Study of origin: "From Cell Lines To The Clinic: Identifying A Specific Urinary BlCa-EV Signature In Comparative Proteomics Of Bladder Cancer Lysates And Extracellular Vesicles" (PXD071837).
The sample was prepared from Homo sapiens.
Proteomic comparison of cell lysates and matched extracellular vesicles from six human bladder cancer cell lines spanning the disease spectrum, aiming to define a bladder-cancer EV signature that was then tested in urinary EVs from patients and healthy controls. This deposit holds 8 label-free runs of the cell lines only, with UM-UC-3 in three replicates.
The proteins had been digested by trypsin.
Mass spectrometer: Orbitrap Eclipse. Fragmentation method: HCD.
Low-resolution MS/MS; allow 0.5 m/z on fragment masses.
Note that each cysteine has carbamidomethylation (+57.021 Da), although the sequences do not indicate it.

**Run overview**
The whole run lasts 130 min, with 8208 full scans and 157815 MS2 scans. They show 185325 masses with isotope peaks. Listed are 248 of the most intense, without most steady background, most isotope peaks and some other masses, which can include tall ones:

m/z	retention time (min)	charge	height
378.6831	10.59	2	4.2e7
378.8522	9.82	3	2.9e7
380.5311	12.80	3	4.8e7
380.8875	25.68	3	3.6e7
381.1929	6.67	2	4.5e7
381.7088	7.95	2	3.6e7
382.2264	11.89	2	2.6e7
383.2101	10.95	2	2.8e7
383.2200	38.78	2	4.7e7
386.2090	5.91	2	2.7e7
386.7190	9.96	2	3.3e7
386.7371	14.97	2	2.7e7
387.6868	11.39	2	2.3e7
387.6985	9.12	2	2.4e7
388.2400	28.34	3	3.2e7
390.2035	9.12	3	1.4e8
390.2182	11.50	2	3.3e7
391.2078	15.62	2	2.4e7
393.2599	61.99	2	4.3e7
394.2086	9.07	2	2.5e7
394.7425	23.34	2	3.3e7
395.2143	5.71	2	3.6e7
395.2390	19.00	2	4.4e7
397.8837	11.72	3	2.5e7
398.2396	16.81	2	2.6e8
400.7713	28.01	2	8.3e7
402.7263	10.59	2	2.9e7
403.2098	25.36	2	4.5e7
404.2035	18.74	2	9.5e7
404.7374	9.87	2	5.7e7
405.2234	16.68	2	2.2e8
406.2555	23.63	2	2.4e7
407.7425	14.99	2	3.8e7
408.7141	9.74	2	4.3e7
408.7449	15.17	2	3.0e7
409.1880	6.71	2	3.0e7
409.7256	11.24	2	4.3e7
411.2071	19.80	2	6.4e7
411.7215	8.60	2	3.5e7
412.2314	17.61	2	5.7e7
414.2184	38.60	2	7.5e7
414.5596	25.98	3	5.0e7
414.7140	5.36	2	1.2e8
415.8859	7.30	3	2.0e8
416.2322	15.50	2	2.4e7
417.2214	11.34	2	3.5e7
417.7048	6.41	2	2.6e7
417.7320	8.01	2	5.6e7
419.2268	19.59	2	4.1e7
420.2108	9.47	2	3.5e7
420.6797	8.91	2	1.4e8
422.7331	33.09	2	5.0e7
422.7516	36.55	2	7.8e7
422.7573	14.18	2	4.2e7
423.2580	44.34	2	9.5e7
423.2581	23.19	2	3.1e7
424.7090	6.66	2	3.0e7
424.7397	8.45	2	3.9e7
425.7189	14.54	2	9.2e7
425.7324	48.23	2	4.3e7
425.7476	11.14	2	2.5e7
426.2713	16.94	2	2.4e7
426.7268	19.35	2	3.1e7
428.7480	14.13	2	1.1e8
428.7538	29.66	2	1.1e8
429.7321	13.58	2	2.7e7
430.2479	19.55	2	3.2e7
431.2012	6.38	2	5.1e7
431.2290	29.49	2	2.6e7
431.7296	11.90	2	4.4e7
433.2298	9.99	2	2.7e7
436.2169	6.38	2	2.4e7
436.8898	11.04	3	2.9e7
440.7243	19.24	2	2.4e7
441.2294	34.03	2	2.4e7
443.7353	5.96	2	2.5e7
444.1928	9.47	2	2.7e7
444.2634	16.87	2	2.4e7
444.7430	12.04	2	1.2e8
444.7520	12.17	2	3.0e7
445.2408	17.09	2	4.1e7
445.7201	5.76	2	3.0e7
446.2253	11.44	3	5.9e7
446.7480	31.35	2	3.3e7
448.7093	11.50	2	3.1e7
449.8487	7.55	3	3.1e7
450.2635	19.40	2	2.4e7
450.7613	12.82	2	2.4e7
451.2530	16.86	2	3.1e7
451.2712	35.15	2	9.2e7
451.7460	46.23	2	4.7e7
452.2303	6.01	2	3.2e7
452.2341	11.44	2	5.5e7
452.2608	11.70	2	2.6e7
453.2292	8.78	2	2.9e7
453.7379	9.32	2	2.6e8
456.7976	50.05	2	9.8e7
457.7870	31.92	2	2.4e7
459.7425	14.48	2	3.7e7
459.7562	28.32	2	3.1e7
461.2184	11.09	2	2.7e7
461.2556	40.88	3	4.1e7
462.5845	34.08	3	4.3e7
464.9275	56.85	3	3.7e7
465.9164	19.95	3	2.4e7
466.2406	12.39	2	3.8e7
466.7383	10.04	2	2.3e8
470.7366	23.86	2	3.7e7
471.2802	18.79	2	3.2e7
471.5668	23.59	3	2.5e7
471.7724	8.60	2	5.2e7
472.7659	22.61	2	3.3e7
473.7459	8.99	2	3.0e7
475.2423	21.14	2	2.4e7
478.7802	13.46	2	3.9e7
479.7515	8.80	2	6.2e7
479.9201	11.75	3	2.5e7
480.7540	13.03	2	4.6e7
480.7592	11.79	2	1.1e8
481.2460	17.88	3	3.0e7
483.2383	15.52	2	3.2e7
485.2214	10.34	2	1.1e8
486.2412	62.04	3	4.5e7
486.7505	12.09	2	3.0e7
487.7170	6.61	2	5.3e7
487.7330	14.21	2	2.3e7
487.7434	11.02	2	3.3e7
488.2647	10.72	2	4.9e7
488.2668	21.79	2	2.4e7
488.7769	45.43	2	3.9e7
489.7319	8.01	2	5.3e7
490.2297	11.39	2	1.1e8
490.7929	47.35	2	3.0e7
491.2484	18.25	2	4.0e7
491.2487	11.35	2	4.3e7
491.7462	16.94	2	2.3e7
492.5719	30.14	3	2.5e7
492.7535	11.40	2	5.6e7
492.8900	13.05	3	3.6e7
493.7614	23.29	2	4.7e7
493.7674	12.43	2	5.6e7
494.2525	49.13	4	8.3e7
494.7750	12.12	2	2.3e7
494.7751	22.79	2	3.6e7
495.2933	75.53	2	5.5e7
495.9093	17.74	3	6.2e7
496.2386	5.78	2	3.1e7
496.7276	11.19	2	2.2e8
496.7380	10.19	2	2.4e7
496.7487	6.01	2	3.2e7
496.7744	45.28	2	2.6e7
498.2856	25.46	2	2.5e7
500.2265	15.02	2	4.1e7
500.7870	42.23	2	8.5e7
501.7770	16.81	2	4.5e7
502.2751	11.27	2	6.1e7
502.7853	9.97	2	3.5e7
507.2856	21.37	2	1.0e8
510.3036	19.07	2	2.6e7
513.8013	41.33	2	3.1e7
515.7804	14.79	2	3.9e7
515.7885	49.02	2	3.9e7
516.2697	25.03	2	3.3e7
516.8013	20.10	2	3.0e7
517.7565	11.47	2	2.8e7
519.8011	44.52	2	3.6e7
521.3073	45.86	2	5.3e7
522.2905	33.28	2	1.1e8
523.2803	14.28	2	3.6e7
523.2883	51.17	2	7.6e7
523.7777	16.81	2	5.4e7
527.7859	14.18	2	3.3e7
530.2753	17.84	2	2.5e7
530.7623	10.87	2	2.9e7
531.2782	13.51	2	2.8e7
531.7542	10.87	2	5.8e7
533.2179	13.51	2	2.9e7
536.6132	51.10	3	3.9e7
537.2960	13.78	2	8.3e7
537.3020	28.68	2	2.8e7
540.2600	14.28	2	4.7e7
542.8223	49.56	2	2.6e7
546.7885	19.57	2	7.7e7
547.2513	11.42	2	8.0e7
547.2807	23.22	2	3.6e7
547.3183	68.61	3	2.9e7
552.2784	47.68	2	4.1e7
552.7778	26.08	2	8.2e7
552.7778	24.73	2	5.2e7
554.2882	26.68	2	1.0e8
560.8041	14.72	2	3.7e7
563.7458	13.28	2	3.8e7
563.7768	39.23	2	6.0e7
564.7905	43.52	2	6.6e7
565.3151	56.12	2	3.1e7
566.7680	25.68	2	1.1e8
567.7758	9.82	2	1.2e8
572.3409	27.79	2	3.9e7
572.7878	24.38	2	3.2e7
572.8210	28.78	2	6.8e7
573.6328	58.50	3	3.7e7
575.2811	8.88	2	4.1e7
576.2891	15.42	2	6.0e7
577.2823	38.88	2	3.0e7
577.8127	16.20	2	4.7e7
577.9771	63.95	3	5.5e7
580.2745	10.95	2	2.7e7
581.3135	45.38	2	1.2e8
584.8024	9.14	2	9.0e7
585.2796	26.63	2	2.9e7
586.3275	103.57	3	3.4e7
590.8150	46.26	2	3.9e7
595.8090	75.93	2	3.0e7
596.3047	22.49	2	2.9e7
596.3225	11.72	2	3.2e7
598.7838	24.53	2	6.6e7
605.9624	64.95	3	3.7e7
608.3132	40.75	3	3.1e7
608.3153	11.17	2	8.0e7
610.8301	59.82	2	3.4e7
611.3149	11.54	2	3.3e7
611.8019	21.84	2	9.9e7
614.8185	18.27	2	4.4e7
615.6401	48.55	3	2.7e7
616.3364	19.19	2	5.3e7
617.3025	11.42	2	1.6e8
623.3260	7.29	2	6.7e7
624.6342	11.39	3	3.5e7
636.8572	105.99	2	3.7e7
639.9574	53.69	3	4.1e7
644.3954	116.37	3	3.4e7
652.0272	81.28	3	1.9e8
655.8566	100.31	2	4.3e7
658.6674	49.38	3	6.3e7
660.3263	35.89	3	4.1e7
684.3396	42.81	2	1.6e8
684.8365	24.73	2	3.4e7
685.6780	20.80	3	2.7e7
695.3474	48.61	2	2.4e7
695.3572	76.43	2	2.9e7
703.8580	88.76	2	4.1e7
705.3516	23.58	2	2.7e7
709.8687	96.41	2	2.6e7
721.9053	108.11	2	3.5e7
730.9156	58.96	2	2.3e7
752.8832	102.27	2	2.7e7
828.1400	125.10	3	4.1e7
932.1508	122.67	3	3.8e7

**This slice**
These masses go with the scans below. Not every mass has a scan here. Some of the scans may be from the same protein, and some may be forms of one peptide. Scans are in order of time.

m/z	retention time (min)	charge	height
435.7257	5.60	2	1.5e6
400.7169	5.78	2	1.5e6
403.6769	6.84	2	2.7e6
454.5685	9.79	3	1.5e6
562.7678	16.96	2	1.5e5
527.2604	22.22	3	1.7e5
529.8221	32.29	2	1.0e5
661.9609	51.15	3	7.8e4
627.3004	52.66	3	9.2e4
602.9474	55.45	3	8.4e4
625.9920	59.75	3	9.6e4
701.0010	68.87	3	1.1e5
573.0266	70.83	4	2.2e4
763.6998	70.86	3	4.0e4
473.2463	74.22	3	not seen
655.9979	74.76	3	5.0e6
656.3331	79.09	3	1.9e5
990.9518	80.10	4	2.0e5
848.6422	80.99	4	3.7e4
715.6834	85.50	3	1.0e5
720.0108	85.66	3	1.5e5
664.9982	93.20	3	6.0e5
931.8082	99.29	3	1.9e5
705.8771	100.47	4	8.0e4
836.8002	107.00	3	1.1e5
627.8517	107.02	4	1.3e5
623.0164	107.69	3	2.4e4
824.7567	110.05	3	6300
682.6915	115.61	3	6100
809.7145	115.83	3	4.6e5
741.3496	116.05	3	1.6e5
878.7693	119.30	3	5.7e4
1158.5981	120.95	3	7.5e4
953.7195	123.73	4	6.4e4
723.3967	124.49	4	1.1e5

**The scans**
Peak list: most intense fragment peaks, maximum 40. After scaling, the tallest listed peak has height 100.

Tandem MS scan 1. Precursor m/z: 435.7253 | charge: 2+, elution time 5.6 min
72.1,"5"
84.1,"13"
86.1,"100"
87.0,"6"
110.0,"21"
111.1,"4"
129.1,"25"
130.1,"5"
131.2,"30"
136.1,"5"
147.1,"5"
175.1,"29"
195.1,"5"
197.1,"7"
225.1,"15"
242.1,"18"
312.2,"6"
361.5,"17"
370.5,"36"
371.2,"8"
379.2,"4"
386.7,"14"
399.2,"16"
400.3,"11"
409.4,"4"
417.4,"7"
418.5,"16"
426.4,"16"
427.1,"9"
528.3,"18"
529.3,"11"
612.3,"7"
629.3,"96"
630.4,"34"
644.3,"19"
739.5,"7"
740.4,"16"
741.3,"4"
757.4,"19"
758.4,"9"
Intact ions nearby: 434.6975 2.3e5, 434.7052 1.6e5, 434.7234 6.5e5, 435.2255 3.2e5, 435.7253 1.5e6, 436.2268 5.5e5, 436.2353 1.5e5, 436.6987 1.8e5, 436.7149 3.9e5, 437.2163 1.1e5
Marked peaks: 110.0 H immonium | 175.1 y1 | 225.1 b2-NH3 | 242.1 b2 | 312.2 y2 | 370.5 y6-H2O++ | 379.2 y6++ | 399.2 y3 | 528.3 y4 | 612.3 y5-NH3 | 629.3 y5 | 630.4 y5 isotope | 739.5 y6-H2O | 740.4 y6-NH3 | 741.3 y6-NH3 isotope | 757.4 y6 | 758.4 y6 isotope
Top candidate: IQTESHR - 99%
From: LEM domain-containing protein 2 (LEMD2, Q8NC56)

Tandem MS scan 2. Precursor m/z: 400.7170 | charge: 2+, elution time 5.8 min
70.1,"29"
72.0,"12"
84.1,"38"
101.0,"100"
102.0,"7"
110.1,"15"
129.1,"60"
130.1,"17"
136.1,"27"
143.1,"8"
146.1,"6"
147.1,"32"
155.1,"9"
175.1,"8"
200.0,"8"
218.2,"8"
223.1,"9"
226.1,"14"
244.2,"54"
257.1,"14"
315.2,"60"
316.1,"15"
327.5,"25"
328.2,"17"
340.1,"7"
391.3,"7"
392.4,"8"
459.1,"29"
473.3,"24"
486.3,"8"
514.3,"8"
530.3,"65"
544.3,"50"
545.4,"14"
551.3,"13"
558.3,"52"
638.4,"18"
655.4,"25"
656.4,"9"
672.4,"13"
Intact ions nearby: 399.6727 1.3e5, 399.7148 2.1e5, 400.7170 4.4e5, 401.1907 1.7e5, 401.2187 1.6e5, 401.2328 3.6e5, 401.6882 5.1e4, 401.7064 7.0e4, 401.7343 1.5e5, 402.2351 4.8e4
Marked peaks: 70.1 P immonium | 101.0 a2 | 129.1 b2 | 147.1 y1 | 218.2 y2 | 257.1 b3 | 315.2 y3 | 328.2 b4 | 473.3 y5 | 486.3 b6 | 544.3 y6 | 545.4 y6 isotope | 655.4 y7-NH3 | 656.4 y7-NH3 isotope | 672.4 y7
Top candidate: GAQAASPAK - 99%
From: Tyrosine-protein phosphatase non-receptor type 1 (PTPN1, P18031)

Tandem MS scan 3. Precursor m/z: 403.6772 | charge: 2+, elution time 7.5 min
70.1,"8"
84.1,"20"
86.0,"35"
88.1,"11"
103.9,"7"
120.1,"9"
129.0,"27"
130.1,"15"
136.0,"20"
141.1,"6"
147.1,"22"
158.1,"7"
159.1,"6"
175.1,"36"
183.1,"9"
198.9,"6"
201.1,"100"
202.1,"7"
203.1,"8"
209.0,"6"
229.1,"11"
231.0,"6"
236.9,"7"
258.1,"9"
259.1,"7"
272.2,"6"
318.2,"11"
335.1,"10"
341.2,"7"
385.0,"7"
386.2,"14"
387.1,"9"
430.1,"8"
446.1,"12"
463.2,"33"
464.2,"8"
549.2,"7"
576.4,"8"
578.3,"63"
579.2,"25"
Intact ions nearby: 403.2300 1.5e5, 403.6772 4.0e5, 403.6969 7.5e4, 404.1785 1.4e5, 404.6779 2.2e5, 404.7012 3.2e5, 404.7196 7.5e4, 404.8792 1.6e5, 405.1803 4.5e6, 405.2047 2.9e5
Marked peaks: 70.1 P immonium | 158.1 y1-NH3 | 175.1 y1 | 183.1 b2-H2O | 201.1 b2 | 272.2 y2 | 341.2 y3-H2O | 430.1 b4-H2O | 446.1 y4
Top candidate: EACSSPR - 95%
From: Isoform C of Endothelin receptor type B (EDNRB, P24530-3)

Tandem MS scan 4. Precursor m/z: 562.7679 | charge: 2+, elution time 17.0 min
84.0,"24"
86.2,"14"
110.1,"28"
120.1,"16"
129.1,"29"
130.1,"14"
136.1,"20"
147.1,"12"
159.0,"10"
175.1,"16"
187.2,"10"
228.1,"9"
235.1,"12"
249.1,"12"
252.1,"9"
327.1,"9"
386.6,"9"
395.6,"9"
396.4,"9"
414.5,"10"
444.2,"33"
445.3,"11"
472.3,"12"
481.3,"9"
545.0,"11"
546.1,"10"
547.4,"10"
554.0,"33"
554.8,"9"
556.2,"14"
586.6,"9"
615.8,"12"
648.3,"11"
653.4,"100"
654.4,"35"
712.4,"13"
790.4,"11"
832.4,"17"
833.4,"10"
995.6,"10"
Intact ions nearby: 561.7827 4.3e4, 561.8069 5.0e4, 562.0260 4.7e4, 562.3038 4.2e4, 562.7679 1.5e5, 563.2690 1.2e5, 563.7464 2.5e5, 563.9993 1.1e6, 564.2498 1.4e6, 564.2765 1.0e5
Marked peaks: 110.1 H immonium | 120.1 F immonium | 175.1 y1 | 395.6 y6++ | 472.3 b4 | 481.3 y8++ | 554.0 prec-H2O++ | 556.2 y4 | 653.4 y5 | 654.4 y5 isotope | 790.4 y6
Top candidate: YGNHPAFYR - 99%
From: Glycoprotein endo-alpha-1,2-mannosidase (MANEA, Q5SRI9)

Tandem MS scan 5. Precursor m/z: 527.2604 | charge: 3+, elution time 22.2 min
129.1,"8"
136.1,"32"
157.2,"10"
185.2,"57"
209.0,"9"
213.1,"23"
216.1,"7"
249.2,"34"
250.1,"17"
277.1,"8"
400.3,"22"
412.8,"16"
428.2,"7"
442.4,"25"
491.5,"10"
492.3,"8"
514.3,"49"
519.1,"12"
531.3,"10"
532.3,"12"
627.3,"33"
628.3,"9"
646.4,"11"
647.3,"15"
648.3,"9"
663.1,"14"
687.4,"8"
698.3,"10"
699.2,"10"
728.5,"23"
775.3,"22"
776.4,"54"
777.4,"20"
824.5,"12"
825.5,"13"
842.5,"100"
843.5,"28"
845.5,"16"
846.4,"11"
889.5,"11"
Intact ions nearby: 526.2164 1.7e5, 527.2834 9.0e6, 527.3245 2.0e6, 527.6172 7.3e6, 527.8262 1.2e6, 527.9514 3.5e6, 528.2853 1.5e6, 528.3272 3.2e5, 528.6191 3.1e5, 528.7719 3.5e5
Marked peaks: 157.2 y1-H2O | 249.2 a2 | 277.1 b2 | 400.3 y4 | 627.3 y6 | 628.3 y6 isotope | 825.5 b8
Top candidate: M(+15.99)EPPDAPAQARGAPR - 55%; or TFDQLTPEESKER - 20%
More than one peptide fits the precursor and some of the fragments.
From: Basal cell adhesion molecule (BCAM, P50895), if the peptide is right

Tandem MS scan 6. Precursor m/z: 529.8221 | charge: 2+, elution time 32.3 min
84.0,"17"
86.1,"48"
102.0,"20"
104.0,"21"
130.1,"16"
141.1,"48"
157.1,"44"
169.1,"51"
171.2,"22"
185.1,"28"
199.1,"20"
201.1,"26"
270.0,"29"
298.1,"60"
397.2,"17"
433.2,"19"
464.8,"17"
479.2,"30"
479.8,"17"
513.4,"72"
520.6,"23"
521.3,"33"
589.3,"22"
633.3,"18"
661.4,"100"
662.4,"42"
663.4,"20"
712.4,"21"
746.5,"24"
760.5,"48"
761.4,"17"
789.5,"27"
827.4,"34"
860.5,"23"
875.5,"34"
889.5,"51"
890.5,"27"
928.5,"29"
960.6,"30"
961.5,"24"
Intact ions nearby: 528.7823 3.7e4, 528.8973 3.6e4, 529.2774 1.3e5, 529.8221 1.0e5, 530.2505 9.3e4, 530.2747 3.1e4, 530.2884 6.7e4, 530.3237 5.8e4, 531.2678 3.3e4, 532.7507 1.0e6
Marked peaks: 86.1 L/I immonium | 130.1 y1-NH3 | 171.2 a2 | 199.1 b2 | 270.0 b3 | 433.2 b4 | 479.2 y8++ | 513.4 y4 | 520.6 prec-H2O++ | 789.5 y6 | 860.5 y7
Top candidate: TPAYIPIRK - 99%
From: Procollagen galactosyltransferase 1 (COLGALT1, Q8NBJ5)

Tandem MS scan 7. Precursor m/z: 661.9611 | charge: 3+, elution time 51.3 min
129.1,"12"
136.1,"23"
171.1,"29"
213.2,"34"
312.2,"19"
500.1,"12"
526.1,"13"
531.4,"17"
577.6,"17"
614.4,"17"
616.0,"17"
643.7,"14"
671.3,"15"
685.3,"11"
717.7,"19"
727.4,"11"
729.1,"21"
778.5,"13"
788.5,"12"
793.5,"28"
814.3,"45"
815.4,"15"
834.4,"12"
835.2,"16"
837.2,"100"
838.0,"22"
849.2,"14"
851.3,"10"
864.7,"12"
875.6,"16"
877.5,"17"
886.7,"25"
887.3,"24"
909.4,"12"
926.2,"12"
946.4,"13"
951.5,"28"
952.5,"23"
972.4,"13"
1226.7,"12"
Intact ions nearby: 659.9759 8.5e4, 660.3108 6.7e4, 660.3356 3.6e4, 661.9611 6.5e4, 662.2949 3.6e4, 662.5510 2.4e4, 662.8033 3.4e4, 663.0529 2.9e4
Marked peaks: 136.1 Y immonium | 213.2 b2 | 312.2 b3 | 531.4 y9-H2O++ | 671.3 y11++ | 727.4 y6 | 729.1 y12++ | 793.5 y13++ | 814.3 y7 | 815.4 y7 isotope | 837.2 y14++ | 877.5 y15-H2O++ | 886.7 y15++ | 951.5 y8 | 1226.7 y10
Top candidate: (+42.01)-AVVSEDDFQHSSNSTYR - 99%
From: Equilibrative nucleoside transporter 3 (SLC29A3, Q9BZD2)

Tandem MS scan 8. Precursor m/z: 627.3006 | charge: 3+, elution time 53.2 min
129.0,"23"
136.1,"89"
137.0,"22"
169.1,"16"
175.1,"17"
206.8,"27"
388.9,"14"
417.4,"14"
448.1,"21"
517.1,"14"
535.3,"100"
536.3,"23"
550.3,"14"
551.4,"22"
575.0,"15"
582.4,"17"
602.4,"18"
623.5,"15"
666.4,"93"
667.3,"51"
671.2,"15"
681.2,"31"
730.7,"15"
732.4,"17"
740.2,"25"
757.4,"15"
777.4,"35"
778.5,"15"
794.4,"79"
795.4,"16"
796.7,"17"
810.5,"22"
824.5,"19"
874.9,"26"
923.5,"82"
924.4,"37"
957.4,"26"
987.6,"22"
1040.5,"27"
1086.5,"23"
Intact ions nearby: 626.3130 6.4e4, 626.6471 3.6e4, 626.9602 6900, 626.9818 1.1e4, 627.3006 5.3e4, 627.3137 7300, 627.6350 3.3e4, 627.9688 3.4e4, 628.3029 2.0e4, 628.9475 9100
Marked peaks: 136.1 Y immonium | 169.1 a2 | 175.1 y1 | 448.1 y4 | 535.3 y5 | 536.3 y5 isotope | 666.4 y6 | 667.3 y6 isotope | 681.2 b7 | 794.4 y7 or b8 | 923.5 b9 | 924.4 b9 isotope | 957.4 y8 | 1086.5 y9 or b10
Top candidate: VPPSQGDLEYQMSTTAR - 99%
From: Junction plakoglobin (JUP, P14923)

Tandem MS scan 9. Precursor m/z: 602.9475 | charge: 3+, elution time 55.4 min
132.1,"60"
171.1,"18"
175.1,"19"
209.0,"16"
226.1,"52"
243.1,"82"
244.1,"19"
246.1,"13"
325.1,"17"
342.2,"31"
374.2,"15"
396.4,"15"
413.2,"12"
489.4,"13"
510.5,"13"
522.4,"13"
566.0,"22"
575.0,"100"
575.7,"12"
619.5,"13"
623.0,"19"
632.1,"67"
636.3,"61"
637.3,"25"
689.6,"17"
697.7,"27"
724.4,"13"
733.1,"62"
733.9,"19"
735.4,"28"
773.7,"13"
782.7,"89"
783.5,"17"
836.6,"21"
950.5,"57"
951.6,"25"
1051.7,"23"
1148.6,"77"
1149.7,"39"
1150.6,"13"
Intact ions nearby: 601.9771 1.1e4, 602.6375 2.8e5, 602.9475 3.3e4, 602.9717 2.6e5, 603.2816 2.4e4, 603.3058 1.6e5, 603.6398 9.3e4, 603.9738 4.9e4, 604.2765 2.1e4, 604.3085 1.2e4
Marked peaks: 132.1 y2++ | 171.1 b3++ | 175.1 y1 | 226.1 b2-H2O | 342.2 b6++ | 413.2 y10+++ | 510.5 y8-H2O++ | 619.5 y10++ or y5 | 773.7 b13++ or y13-H2O++ | 782.7 y13++
Top candidate: ENPDNLSDFREEVSR - 90%
From: Calcium homeostasis modulator protein 2 (CALHM2, Q9HA72)

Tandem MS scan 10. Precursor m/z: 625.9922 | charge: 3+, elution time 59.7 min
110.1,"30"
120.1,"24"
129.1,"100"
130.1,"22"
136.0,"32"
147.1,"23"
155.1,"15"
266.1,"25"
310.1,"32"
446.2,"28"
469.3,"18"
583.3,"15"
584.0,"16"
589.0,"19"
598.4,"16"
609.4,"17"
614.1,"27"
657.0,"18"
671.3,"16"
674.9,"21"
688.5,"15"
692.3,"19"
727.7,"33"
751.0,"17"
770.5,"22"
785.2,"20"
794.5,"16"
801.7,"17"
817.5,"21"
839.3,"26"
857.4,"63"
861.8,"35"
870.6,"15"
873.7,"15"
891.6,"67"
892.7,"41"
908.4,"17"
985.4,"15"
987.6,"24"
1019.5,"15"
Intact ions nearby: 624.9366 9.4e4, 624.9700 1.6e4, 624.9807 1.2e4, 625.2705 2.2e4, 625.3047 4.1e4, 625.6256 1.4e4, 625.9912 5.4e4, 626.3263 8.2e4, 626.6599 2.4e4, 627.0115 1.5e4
Marked peaks: 110.1 H immonium | 120.1 F immonium | 129.1 y1-H2O | 136.0 Y immonium | 147.1 y1 | 266.1 b2 | 310.1 y2 | 446.2 y7++ | 584.0 y9++ | 671.3 b11++ | 692.3 b6-H2O | 727.7 b12++ | 794.5 y6 | 857.4 b7 | 891.6 y7 | 892.7 y7 isotope | 985.4 b8 | 1019.5 y8
Top candidate: HQQQSTFKPEEILYK - 99%
From: SET domain-containing protein 9 (SETD9, Q8NE22)

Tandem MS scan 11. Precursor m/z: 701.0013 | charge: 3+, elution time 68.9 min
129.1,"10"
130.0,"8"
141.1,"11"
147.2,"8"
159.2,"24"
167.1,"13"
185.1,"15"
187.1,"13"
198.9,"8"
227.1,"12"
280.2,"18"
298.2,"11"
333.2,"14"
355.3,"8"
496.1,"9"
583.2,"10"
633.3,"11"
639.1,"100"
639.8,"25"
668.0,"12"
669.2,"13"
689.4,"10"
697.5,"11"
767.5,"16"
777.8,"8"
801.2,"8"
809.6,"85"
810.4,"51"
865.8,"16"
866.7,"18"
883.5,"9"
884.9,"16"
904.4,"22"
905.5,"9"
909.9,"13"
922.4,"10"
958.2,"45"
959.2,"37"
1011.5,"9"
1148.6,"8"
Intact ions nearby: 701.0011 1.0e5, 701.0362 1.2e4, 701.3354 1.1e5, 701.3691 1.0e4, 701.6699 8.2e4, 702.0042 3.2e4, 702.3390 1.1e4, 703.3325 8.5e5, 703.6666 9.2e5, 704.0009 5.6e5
Marked peaks: 129.1 y1-H2O | 147.2 y1 | 159.2 W immonium | 167.1 y2++ | 187.1 b2 | 333.2 y2 | 496.1 y3 | 583.2 y4 | 639.1 y16+++ | 668.0 b12++ | 767.5 y6 | 809.6 y13++ | 865.8 y14++ | 884.9 b16++ | 904.4 y7 | 905.5 y7 isotope | 909.9 y15++ | 958.2 y16++ | 1148.6 y9
Top candidate: GEPSLPEKDEDHALSYWK - 99%
From: Tyrosine-protein phosphatase non-receptor type 1 (PTPN1, P18031)

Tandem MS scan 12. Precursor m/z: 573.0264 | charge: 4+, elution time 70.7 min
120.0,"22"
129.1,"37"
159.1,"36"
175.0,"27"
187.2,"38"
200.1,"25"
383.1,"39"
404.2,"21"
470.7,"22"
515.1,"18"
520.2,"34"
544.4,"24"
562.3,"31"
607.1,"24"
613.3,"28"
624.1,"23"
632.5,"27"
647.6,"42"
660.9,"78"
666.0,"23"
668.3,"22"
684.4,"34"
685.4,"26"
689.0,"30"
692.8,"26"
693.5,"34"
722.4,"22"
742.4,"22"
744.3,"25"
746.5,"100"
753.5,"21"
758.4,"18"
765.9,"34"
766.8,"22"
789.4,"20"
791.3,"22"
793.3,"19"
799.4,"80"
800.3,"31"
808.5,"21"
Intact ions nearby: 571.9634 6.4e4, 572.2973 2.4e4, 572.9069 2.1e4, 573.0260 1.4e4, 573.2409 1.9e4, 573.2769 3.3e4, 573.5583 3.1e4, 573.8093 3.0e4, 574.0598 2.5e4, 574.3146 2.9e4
Marked peaks: 120.0 F immonium | 129.1 y1-H2O | 159.1 y3++ | 175.0 a2 | 200.1 y2-H2O | 404.2 y4 | 515.1 b5 | 544.4 y10++ | 632.5 y6 | 666.0 y12++ | 722.4 y13++ | 742.4 b7-NH3 | 765.9 y14++
Top candidate: DSSKPPFSLENHSACLDSVAK - 90%
From: Retinoic acid-induced protein 1 (RAI1, Q7Z5J4)

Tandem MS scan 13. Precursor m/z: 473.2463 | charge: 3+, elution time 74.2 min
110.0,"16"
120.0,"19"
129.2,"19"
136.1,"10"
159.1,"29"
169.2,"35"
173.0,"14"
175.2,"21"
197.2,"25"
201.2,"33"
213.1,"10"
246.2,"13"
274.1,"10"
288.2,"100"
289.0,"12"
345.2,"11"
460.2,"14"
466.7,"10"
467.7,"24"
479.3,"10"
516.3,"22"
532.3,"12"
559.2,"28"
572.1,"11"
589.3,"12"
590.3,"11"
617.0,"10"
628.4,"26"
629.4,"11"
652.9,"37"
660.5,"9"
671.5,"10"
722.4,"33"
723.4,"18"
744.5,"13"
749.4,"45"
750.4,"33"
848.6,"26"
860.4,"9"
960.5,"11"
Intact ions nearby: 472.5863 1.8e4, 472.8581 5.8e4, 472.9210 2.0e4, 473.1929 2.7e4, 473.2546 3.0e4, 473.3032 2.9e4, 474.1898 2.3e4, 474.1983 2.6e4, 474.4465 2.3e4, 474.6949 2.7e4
Marked peaks: 110.0 H immonium | 136.1 Y immonium | 159.1 W immonium | 173.0 a2 | 175.2 y1 | 201.2 b2 | 288.2 y2 | 460.2 y4 | 516.3 y9++ | 559.2 b5 or y5 | 652.9 y11++ | 722.4 y6 | 723.4 y6 isotope | 960.5 y8
Top candidate: LSWATHYVGDLR - 99%
From: FAD-dependent oxidoreductase domain-containing protein 2 (FOXRED2, Q8IWF2)

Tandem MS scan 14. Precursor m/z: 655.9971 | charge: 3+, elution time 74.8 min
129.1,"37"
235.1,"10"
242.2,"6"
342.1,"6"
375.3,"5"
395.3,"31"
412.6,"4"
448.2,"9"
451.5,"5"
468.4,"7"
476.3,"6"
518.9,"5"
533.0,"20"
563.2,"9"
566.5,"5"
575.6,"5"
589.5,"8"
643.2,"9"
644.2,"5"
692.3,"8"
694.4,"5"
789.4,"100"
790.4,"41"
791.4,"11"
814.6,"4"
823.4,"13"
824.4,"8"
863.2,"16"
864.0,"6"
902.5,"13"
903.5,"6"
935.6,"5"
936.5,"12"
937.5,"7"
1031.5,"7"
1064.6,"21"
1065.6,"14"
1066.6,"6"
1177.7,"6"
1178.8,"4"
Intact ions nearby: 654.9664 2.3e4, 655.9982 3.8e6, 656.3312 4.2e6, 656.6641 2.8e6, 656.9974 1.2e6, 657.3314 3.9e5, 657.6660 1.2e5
Marked peaks: 129.1 y1-H2O | 242.2 b2 | 395.3 y6++ | 448.2 y3 | 468.4 b8++ | 476.3 b4 | 533.0 b9++ | 563.2 y4 | 589.5 b5 | 692.3 y5 | 789.4 y6 | 790.4 y6 isotope | 814.6 y13++ | 863.2 y14++ | 902.5 y7 | 903.5 y7 isotope | 935.6 b8 | 1031.5 y8 | 1064.6 b9 | 1065.6 b9 isotope | 1177.7 b10 | 1178.8 b10 isotope
Top candidate: IKPHLMSQELPEDWDK - 99%
From: Protein disulfide-isomerase (P4HB, P07237)

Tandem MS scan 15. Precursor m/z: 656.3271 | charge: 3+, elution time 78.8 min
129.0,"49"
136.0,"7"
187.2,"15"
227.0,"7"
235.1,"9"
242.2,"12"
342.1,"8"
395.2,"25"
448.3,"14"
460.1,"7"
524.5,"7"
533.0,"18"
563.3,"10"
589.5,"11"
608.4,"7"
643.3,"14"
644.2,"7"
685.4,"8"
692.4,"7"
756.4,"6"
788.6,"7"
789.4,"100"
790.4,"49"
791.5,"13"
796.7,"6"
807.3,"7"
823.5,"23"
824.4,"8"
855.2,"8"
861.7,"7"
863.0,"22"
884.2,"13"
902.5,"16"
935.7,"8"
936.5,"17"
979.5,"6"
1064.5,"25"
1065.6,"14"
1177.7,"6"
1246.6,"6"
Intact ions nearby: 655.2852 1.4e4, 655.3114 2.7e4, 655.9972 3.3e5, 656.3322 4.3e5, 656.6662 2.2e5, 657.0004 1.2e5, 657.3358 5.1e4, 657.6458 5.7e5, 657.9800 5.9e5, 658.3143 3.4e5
Marked peaks: 129.0 y1-H2O | 242.2 b2 | 448.3 y3 | 533.0 b9++ | 563.3 y4 | 589.5 b5 or b10++ | 789.4 y6 | 790.4 y6 isotope | 807.3 b7 | 863.0 y14++ | 902.5 y7 | 935.7 b8 | 1064.5 b9 | 1065.6 b9 isotope | 1177.7 b10 | 1246.6 y10
Top candidate: IKPHLMSQELPEDWDK via the M+1 peak - 80%; or IKPHLMSQ(+0.98)ELPEDWDK - 10%
Deamidation and a 13C precursor both add about 1 Da.
From: Protein disulfide-isomerase (P4HB, P07237)

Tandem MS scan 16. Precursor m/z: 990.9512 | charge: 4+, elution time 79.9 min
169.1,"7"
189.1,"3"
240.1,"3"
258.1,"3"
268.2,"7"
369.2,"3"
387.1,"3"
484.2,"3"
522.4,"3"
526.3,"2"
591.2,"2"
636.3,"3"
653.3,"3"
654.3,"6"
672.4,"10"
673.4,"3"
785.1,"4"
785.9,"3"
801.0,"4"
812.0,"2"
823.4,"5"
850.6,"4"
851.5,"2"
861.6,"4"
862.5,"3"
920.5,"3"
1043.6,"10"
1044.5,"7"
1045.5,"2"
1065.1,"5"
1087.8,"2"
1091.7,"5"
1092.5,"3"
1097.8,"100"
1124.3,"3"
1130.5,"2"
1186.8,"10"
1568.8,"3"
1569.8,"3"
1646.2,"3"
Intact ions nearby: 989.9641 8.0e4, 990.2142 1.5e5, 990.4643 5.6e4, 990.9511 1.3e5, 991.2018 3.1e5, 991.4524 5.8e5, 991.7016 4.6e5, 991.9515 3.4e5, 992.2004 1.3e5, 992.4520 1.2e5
Marked peaks: 189.1 b2 | 258.1 b3-H2O | 387.1 b4-H2O | 484.2 b5-H2O | 522.4 y9++ | 591.2 y5 | 654.3 b7-H2O | 672.4 b7 | 673.4 b7 isotope | 785.1 y14++ | 1043.6 y9 | 1044.5 y9 isotope | 1065.1 y28+++ | 1130.5 y30+++ | 1568.8 y14 | 1569.8 y14 isotope
Top candidate: STSEPAVPPEEAEPHTEPEEQVPVEAEPQNIEDEAK with a sodium ion in place of a proton (+21.982 Da); the site is not settled - 40%
From: Aspartyl/asparaginyl beta-hydroxylase (ASPH, Q12797), if the peptide is right

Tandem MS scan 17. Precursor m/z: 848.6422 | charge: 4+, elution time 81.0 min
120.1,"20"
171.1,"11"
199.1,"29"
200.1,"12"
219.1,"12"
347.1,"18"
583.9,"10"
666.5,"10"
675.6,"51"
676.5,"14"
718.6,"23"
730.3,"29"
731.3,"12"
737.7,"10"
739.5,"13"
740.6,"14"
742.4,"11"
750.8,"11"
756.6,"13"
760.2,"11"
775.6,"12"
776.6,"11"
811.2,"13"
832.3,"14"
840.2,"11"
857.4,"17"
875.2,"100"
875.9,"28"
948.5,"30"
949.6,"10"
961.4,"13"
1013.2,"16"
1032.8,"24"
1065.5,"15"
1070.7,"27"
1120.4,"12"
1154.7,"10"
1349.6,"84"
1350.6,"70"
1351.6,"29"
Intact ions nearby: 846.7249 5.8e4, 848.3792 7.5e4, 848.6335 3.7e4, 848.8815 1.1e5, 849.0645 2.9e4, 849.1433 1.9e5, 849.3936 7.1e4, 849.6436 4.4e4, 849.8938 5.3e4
Marked peaks: no assignments
Top candidate: none found

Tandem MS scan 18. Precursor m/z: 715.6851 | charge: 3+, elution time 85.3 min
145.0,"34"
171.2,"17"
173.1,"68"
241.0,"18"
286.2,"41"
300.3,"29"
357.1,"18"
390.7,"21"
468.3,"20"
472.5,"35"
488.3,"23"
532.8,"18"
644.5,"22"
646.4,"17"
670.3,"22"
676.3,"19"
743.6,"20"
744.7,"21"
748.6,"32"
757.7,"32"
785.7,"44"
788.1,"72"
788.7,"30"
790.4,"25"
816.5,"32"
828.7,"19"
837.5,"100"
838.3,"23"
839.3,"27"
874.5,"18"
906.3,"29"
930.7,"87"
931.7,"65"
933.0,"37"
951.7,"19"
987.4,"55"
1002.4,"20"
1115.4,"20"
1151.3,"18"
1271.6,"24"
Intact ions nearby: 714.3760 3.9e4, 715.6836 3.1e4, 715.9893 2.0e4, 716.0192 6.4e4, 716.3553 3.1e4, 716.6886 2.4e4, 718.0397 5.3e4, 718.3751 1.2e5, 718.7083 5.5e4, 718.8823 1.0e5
Marked peaks: 145.0 a2 | 173.1 b2 | 286.2 b3 | 468.3 y12+++ | 488.3 y4 | 644.5 y11++ | 676.3 y6 | 785.7 b14++ | 788.1 y14++ | 790.4 y7 | 837.5 y15++ | 930.7 y16++ | 987.4 y17++
Top candidate: TALWVATDHNMDNTSTVLR - 99%
From: Procollagen galactosyltransferase 1 (COLGALT1, Q8NBJ5)

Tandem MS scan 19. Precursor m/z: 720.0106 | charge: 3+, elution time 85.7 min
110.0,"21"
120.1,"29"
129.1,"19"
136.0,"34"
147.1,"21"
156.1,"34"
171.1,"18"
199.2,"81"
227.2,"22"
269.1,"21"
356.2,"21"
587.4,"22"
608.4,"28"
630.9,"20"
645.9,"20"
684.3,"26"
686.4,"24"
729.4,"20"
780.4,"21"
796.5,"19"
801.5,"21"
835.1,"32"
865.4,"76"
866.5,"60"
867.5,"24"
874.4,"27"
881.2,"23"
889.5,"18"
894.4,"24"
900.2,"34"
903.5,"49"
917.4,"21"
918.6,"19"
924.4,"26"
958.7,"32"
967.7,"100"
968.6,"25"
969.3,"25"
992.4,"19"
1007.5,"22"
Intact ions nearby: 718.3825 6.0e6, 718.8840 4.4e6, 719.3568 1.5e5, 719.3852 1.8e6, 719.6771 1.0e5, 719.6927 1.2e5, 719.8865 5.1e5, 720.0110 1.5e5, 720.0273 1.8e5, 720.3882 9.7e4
Marked peaks: 110.0 H immonium | 129.1 y1-H2O | 147.1 y1 | 171.1 b2 | 780.4 b16++ | 894.4 b18++ | 900.2 b9 | 958.7 y18++
Top candidate: VAAIAETDESAESEGVIDSHK - 90%
From: Isoform 23 of cAMP-responsive element modulator (CREM, Q03060-26) (or a close relative)

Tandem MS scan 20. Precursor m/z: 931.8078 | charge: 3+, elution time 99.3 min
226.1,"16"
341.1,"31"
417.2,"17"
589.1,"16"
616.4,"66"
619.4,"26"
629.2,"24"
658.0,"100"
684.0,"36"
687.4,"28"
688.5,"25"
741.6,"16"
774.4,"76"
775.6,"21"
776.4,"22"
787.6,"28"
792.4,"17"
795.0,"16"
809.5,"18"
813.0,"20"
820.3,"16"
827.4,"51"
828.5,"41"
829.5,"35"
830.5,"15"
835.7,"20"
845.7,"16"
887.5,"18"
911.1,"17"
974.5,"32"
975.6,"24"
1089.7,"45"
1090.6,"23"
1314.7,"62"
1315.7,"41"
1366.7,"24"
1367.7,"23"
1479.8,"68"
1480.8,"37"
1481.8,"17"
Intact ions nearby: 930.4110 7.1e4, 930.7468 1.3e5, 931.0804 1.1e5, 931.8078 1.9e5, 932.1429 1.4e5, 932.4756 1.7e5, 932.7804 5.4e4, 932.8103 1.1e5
Marked peaks: 616.4 y6 | 619.4 b12++ | 658.0 y13++ | 684.0 b13++ | 687.4 y7 | 774.4 y8 | 775.6 y8 isotope | 887.5 y9 | 974.5 y10 | 975.6 y10 isotope | 1089.7 b21++ or y11 | 1314.7 y13 | 1315.7 y13 isotope | 1366.7 b13 | 1367.7 b13 isotope | 1479.8 b14 | 1480.8 b14 isotope
Top candidate: PVLAAHVFSGEEELPQDSLSAPSVASR - 90%
From: Equilibrative nucleoside transporter 3 (SLC29A3, Q9BZD2)

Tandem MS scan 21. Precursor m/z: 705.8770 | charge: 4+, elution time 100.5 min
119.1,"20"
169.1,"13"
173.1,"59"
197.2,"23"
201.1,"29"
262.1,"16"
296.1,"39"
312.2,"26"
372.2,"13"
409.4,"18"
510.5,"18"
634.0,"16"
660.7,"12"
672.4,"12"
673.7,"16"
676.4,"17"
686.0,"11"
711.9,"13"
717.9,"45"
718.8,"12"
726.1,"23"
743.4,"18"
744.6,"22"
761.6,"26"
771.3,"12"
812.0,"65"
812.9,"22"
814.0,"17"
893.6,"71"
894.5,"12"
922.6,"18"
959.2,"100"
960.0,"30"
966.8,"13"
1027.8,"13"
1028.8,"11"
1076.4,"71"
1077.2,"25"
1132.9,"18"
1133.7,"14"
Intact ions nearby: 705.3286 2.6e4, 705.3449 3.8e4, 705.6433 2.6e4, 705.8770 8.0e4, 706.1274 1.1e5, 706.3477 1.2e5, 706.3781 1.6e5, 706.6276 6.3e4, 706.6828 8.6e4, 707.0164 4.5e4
Marked peaks: 262.1 b2 | 312.2 y2 | 510.5 y9++ | 717.9 y20+++ | 922.6 y8 | 1027.8 y19++ | 1076.4 y10 or y20++ | 1132.9 y21++
Top candidate: TCPVVLPPETRPLNGLGPPSTPLDHR - 90%
From: Semaphorin-4B (SEMA4B, Q9NPR2)

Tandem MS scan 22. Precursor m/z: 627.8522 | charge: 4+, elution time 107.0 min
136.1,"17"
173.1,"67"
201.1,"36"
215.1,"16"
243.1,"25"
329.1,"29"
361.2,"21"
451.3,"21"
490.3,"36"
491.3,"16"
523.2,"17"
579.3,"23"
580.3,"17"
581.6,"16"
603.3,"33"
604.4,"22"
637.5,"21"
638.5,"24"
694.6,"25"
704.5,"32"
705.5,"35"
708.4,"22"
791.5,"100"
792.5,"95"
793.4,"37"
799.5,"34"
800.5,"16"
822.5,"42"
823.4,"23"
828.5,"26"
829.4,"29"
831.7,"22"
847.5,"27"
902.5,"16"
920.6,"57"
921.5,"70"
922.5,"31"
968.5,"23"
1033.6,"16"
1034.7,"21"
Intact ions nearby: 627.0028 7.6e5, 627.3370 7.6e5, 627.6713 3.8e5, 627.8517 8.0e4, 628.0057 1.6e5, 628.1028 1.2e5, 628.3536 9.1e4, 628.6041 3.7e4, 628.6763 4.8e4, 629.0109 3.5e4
Marked peaks: 136.1 Y immonium | 451.3 y3 | 579.3 y4 | 694.6 b12++ | 708.4 y5 | 799.5 y20+++ | 822.5 y6 | 823.4 y6 isotope | 921.5 y7 | 922.5 y7 isotope
Top candidate: IIHTDIKPENILLSVNEQYIR - 90%

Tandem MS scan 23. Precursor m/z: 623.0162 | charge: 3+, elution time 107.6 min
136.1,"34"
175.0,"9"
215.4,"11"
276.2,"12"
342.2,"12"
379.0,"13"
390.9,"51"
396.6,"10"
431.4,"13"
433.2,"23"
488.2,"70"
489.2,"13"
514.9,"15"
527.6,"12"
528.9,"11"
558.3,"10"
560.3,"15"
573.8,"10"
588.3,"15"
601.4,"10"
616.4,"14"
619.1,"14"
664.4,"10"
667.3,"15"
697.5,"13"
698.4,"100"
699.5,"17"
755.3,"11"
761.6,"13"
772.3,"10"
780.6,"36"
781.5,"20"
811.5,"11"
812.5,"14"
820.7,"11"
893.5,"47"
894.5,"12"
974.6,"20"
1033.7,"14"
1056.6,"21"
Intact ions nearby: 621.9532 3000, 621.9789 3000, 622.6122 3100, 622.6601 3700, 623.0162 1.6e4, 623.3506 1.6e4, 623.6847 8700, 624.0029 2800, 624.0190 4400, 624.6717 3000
Marked peaks: 136.1 Y immonium | 276.2 y2 | 390.9 b7++ | 488.2 y4 | 489.2 y4 isotope | 528.9 b9++ | 601.4 y5 | 667.3 b6 | 698.4 y6 | 699.5 y6 isotope | 780.6 b7 | 781.5 b7 isotope | 811.5 y7 | 893.5 b8 | 894.5 b8 isotope | 974.6 y8 | 1056.6 b9
Top candidate: PGRLDQLIYIPLPDEK - 99%
From: Transitional endoplasmic reticulum ATPase (VCP, P55072)

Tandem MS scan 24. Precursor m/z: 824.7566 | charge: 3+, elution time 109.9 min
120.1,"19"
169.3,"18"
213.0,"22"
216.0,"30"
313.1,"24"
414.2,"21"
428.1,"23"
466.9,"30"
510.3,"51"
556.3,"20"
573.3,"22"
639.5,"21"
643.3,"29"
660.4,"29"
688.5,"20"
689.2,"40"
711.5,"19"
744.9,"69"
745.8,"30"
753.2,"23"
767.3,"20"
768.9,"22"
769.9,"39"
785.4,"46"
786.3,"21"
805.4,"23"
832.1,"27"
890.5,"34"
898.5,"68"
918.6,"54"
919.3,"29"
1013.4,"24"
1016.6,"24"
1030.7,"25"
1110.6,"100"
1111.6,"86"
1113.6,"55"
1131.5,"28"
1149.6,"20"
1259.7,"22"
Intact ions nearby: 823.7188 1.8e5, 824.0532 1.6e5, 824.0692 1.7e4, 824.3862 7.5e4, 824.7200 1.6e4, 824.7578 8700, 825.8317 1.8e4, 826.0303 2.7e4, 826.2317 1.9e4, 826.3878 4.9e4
Marked peaks: 313.1 b8++ | 556.3 y4-NH3 or y9++ | 573.3 y4 | 688.5 y5 | 711.5 y12-H2O++ | 767.3 y6-H2O | 768.9 y13++ | 785.4 y6 | 786.3 y6 isotope | 805.4 b10-H2O | 898.5 y7 | 1013.4 y8 | 1016.6 y18++ | 1110.6 y9 | 1111.6 y9 isotope | 1131.5 y21++ | 1149.6 b23++
Top candidate: GGPGDGSPVVLPNSQPDLPDVWLR - 90%
From: Protein dispatched homolog 2 (DISP2, A7MBM2)

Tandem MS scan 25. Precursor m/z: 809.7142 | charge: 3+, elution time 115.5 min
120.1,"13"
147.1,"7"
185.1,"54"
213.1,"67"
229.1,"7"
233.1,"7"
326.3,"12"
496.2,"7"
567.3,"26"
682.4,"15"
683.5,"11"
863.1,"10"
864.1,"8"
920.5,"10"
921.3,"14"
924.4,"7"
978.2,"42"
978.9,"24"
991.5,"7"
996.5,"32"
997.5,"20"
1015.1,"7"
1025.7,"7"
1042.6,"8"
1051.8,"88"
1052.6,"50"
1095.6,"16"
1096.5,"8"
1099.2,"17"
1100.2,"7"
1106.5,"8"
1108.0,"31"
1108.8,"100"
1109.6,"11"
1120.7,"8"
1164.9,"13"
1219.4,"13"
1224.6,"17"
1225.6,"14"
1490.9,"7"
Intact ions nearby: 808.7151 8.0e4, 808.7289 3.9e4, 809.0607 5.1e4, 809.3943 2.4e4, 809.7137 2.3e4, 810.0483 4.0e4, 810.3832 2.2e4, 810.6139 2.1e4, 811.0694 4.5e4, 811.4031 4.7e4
Marked peaks: 120.1 F immonium | 185.1 a2 | 213.1 b2 | 326.3 b3 | 496.2 y4 | 567.3 y5 | 682.4 y6 | 863.1 y14++ | 920.5 y15++ | 978.2 y16++ | 996.5 y8 | 997.5 y8 isotope | 1042.6 y17-H2O++ | 1051.8 y17++ | 1095.6 y9 | 1096.5 y9 isotope | 1099.2 y18-H2O++ | 1108.0 y18++ | 1164.9 y19++ | 1224.6 y10 | 1225.6 y10 isotope
Top candidate: VLIFDDSFEHEVWQDASSFR - 99%
From: Aspartyl/asparaginyl beta-hydroxylase (ASPH, Q12797)

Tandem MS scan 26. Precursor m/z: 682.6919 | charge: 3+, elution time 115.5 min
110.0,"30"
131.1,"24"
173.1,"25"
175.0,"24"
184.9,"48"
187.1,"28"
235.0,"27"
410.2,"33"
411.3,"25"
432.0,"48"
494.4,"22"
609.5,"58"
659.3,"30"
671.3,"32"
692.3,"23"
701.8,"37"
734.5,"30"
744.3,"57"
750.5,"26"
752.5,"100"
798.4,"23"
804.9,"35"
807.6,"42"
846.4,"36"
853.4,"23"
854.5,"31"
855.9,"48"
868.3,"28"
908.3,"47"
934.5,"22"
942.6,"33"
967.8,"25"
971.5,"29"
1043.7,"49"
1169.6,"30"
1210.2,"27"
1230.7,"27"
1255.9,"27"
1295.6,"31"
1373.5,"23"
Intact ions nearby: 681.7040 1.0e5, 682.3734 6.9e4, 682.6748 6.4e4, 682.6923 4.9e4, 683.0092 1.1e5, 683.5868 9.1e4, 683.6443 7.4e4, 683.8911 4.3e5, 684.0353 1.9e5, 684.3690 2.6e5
Marked peaks: 173.1 y3++ | 175.0 y1 | 609.5 y12++ | 908.3 b18++ | 1373.5 b13 or y13
Top candidate: SGATKMPRVTCPSTGLGLGR - 45%
From: Zinc finger protein 469 (ZNF469, Q96JG9), if the peptide is right

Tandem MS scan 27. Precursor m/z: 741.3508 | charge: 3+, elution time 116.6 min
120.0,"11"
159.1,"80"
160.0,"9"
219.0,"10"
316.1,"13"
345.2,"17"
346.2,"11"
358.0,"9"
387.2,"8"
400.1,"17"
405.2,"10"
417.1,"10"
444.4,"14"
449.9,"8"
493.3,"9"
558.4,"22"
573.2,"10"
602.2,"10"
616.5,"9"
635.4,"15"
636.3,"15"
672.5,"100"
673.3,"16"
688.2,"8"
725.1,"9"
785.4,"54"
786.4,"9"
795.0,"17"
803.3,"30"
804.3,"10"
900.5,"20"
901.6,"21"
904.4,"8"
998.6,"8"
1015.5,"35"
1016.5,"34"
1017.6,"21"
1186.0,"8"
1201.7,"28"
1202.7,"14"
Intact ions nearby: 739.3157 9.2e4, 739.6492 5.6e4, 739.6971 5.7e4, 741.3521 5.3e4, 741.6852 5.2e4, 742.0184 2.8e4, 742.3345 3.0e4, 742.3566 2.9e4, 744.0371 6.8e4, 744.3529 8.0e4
Marked peaks: 120.0 F immonium | 159.1 W immonium | 219.0 b2 | 345.2 y3 | 387.2 b3-H2O | 405.2 b3 | 444.4 y4 | 558.4 y5 | 635.4 b5 | 672.5 y6 | 785.4 y7 | 786.4 y7 isotope | 803.3 b7 | 804.3 b7 isotope | 900.5 y8 | 1015.5 y9 | 1201.7 y10 | 1202.7 y10 isotope
Top candidate: AFWETPASMWDDINNVGLR - 99%
From: Dehydrogenase/reductase SDR family member 1 (DHRS1, Q96LJ7)

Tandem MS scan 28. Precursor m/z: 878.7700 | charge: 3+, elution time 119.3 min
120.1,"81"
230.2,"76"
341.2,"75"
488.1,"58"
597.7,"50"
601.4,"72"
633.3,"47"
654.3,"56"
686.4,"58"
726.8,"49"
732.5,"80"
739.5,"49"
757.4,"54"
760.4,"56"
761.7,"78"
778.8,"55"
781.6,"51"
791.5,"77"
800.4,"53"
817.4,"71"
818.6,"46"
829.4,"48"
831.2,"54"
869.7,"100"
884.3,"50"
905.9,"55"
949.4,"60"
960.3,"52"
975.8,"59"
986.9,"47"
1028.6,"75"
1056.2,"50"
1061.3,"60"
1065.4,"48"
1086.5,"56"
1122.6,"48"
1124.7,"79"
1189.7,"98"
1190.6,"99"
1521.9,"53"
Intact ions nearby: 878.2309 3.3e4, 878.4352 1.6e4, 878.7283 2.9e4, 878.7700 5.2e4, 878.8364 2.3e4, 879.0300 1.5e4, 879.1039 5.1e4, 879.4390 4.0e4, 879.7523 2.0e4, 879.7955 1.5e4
Marked peaks: 120.1 F immonium | 601.4 y5 | 633.3 b5 | 732.5 y6 | 800.4 b7-NH3 | 817.4 b7 | 818.6 b7 isotope | 1065.4 y20++ or b20-H2O++ | 1086.5 b10 | 1189.7 y11
Top candidate: QQFTQLAGPDMEVGATDLMNILNK - 90%
From: Calpain small subunit 2 (CAPNS2, Q96L46)

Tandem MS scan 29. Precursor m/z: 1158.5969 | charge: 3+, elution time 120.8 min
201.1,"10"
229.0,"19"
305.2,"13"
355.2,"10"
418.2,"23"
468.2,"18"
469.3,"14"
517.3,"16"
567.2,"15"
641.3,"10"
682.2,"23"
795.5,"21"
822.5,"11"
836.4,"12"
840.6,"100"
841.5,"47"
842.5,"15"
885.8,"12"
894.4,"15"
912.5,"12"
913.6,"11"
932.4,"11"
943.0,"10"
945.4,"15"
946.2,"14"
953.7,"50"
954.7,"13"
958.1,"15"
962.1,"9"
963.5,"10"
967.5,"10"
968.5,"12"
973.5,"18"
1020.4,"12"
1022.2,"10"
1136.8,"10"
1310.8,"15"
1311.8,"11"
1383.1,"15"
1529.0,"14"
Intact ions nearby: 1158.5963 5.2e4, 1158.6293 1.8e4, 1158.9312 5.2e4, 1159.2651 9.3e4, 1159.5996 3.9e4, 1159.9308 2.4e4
Marked peaks: 201.1 a2 | 229.0 b2 | 305.2 y3 | 418.2 y4 | 517.3 y5 | 682.2 b7 | 795.5 b8 | 822.5 y8-H2O | 840.6 y8 | 841.5 y8 isotope | 894.4 b9 | 953.7 y9 | 954.7 y9 isotope | 973.5 b18++ | 1310.8 y12 | 1311.8 y12 isotope | 1529.0 y14 or b28++
Top candidate: DLVPTGVLVTN(+0.98)GDYDQEQFADNQIPLLVIGTK - 60%; or DLVPTGVLVTNGDYDQEQFADN(+0.98)QIPLLVIGTK - 10%; or DLVPTGVLVTNGDYDQ(+0.98)EQFADNQIPLLVIGTK - 5%; or DLVPTGVLVTNGDYDQEQ(+0.98)FADNQIPLLVIGTK - 5%
The doubt is over which residue is modified.
From: Rab-like protein 3 (RABL3, Q5HYI8), if the peptide is right

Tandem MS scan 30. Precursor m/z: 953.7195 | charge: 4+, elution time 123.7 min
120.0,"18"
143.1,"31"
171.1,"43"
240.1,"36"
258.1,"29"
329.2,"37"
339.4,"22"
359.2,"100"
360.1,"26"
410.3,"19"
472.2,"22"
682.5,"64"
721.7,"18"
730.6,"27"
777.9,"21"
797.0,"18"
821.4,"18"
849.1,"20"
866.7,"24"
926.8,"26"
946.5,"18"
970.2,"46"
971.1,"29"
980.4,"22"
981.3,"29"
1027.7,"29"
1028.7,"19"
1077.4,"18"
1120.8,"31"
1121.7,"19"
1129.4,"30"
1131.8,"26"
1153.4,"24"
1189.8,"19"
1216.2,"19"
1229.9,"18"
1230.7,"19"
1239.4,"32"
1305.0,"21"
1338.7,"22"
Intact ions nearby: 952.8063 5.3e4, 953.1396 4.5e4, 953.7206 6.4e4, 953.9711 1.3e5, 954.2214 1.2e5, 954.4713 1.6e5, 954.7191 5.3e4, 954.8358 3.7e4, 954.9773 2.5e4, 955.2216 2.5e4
Marked peaks: 120.0 F immonium | 143.1 a2 | 171.1 b2 | 240.1 b3-H2O | 258.1 b3 | 329.2 a4 | 359.2 y3 | 360.1 y3 isotope | 410.3 y7++ or b5-H2O | 472.2 y4 | 682.5 y6 | 970.2 y18++ | 981.3 b10 or b19++ | 1077.4 y20++ | 1120.8 y21++ | 1338.7 y12
Top candidate: VASVASTLETTFETISTLSGVDLENGTCSHPLIPDK, carrying a sodium ion in place of a proton (+21.982 Da) at an undetermined site - 40%
From: Isoleucine--tRNA ligase, mitochondrial (IARS2, Q9NSE4), if the peptide is right

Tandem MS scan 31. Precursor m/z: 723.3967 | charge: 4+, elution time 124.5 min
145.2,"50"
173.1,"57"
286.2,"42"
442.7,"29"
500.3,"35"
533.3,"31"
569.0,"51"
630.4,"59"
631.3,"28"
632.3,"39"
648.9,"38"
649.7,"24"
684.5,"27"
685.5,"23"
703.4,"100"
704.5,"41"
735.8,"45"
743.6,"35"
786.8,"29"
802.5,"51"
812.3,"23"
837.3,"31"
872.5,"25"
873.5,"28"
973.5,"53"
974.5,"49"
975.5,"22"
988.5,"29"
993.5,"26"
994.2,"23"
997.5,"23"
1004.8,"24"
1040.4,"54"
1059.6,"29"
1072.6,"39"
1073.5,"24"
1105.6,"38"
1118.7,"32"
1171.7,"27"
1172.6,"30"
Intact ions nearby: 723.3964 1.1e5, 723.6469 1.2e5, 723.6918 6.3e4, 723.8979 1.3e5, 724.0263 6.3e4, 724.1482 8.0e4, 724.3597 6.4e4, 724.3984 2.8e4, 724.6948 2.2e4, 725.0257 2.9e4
Marked peaks: no assignments
Top candidate: not identified

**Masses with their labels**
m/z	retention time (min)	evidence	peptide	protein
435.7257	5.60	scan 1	IQTESHR	LEMD2
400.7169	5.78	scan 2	GAQAASPAK	PTPN1
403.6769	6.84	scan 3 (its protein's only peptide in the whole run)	EACSSPR	EDNRB (rests on one peptide)
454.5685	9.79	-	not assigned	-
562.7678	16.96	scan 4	YGNHPAFYR	MANEA
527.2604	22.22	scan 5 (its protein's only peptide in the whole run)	M(+15.99)EPPDAPAQARGAPR (uncertain)	BCAM, if the peptide is right (rests on one peptide)
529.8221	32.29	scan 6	TPAYIPIRK	COLGALT1
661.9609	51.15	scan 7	(+42.01)-AVVSEDDFQHSSNSTYR	SLC29A3
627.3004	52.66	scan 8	VPPSQGDLEYQMSTTAR	JUP
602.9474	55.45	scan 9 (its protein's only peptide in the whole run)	ENPDNLSDFREEVSR	CALHM2 (rests on one peptide)
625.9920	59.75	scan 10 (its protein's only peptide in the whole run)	HQQQSTFKPEEILYK	SETD9 (rests on one peptide)
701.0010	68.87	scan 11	GEPSLPEKDEDHALSYWK	PTPN1
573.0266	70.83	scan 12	DSSKPPFSLENHSACLDSVAK	RAI1
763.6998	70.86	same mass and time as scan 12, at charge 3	DSSKPPFSLENHSACLDSVAK	RAI1
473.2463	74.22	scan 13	LSWATHYVGDLR	FOXRED2
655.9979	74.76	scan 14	IKPHLMSQELPEDWDK	P4HB
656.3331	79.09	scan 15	IKPHLMSQELPEDWDK via the M+1 peak (uncertain)	P4HB
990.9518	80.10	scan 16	STSEPAVPPEEAEPHTEPEEQVPVEAEPQNIEDEAK and a sodium ion in place of a proton (+21.982 Da), position not fixed by the fragments (only a guess)	ASPH, if the peptide is right
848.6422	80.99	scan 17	not assigned	-
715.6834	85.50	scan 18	TALWVATDHNMDNTSTVLR	COLGALT1
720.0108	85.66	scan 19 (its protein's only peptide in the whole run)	VAAIAETDESAESEGVIDSHK	CREM (or a close relative) (rests on one peptide)
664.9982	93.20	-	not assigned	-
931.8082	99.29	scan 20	PVLAAHVFSGEEELPQDSLSAPSVASR	SLC29A3
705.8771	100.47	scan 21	TCPVVLPPETRPLNGLGPPSTPLDHR	SEMA4B
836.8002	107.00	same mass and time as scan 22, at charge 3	IIHTDIKPENILLSVNEQYIR	-
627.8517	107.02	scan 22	IIHTDIKPENILLSVNEQYIR	-
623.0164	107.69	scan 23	PGRLDQLIYIPLPDEK	VCP
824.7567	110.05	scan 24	GGPGDGSPVVLPNSQPDLPDVWLR	DISP2
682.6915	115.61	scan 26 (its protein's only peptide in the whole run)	SGATKMPRVTCPSTGLGLGR (only a guess)	ZNF469, if the peptide is right (rests on one peptide)
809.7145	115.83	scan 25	VLIFDDSFEHEVWQDASSFR	ASPH
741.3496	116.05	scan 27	AFWETPASMWDDINNVGLR	DHRS1
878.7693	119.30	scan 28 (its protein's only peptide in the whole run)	QQFTQLAGPDMEVGATDLMNILNK	CAPNS2 (rests on one peptide)
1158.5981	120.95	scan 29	DLVPTGVLVTN(+0.98)GDYDQEQFADNQIPLLVIGTK (uncertain)	RABL3, if the peptide is right
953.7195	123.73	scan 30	VASVASTLETTFETISTLSGVDLENGTCSHPLIPDK with a sodium ion in place of a proton (+21.982 Da) (unlocalised) (only a guess)	IARS2, if the peptide is right
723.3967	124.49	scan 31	not assigned	-

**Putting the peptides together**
- Scans 2 and 11: 2 peptides of Tyrosine-protein phosphatase non-receptor type 1 (PTPN1, P18031). These scans cover residues 381-407 of its 435 residues.
- Scans 6 and 18: 2 peptides of Procollagen galactosyltransferase 1 (COLGALT1, Q8NBJ5). These scans cover residues 84-102 and 214-222 of its 622 residues.
- Scans 7 and 20: 2 peptides of Equilibrative nucleoside transporter 3 (SLC29A3, Q9BZD2). These scans cover residues 2-18 and 263-289 of its 475 residues.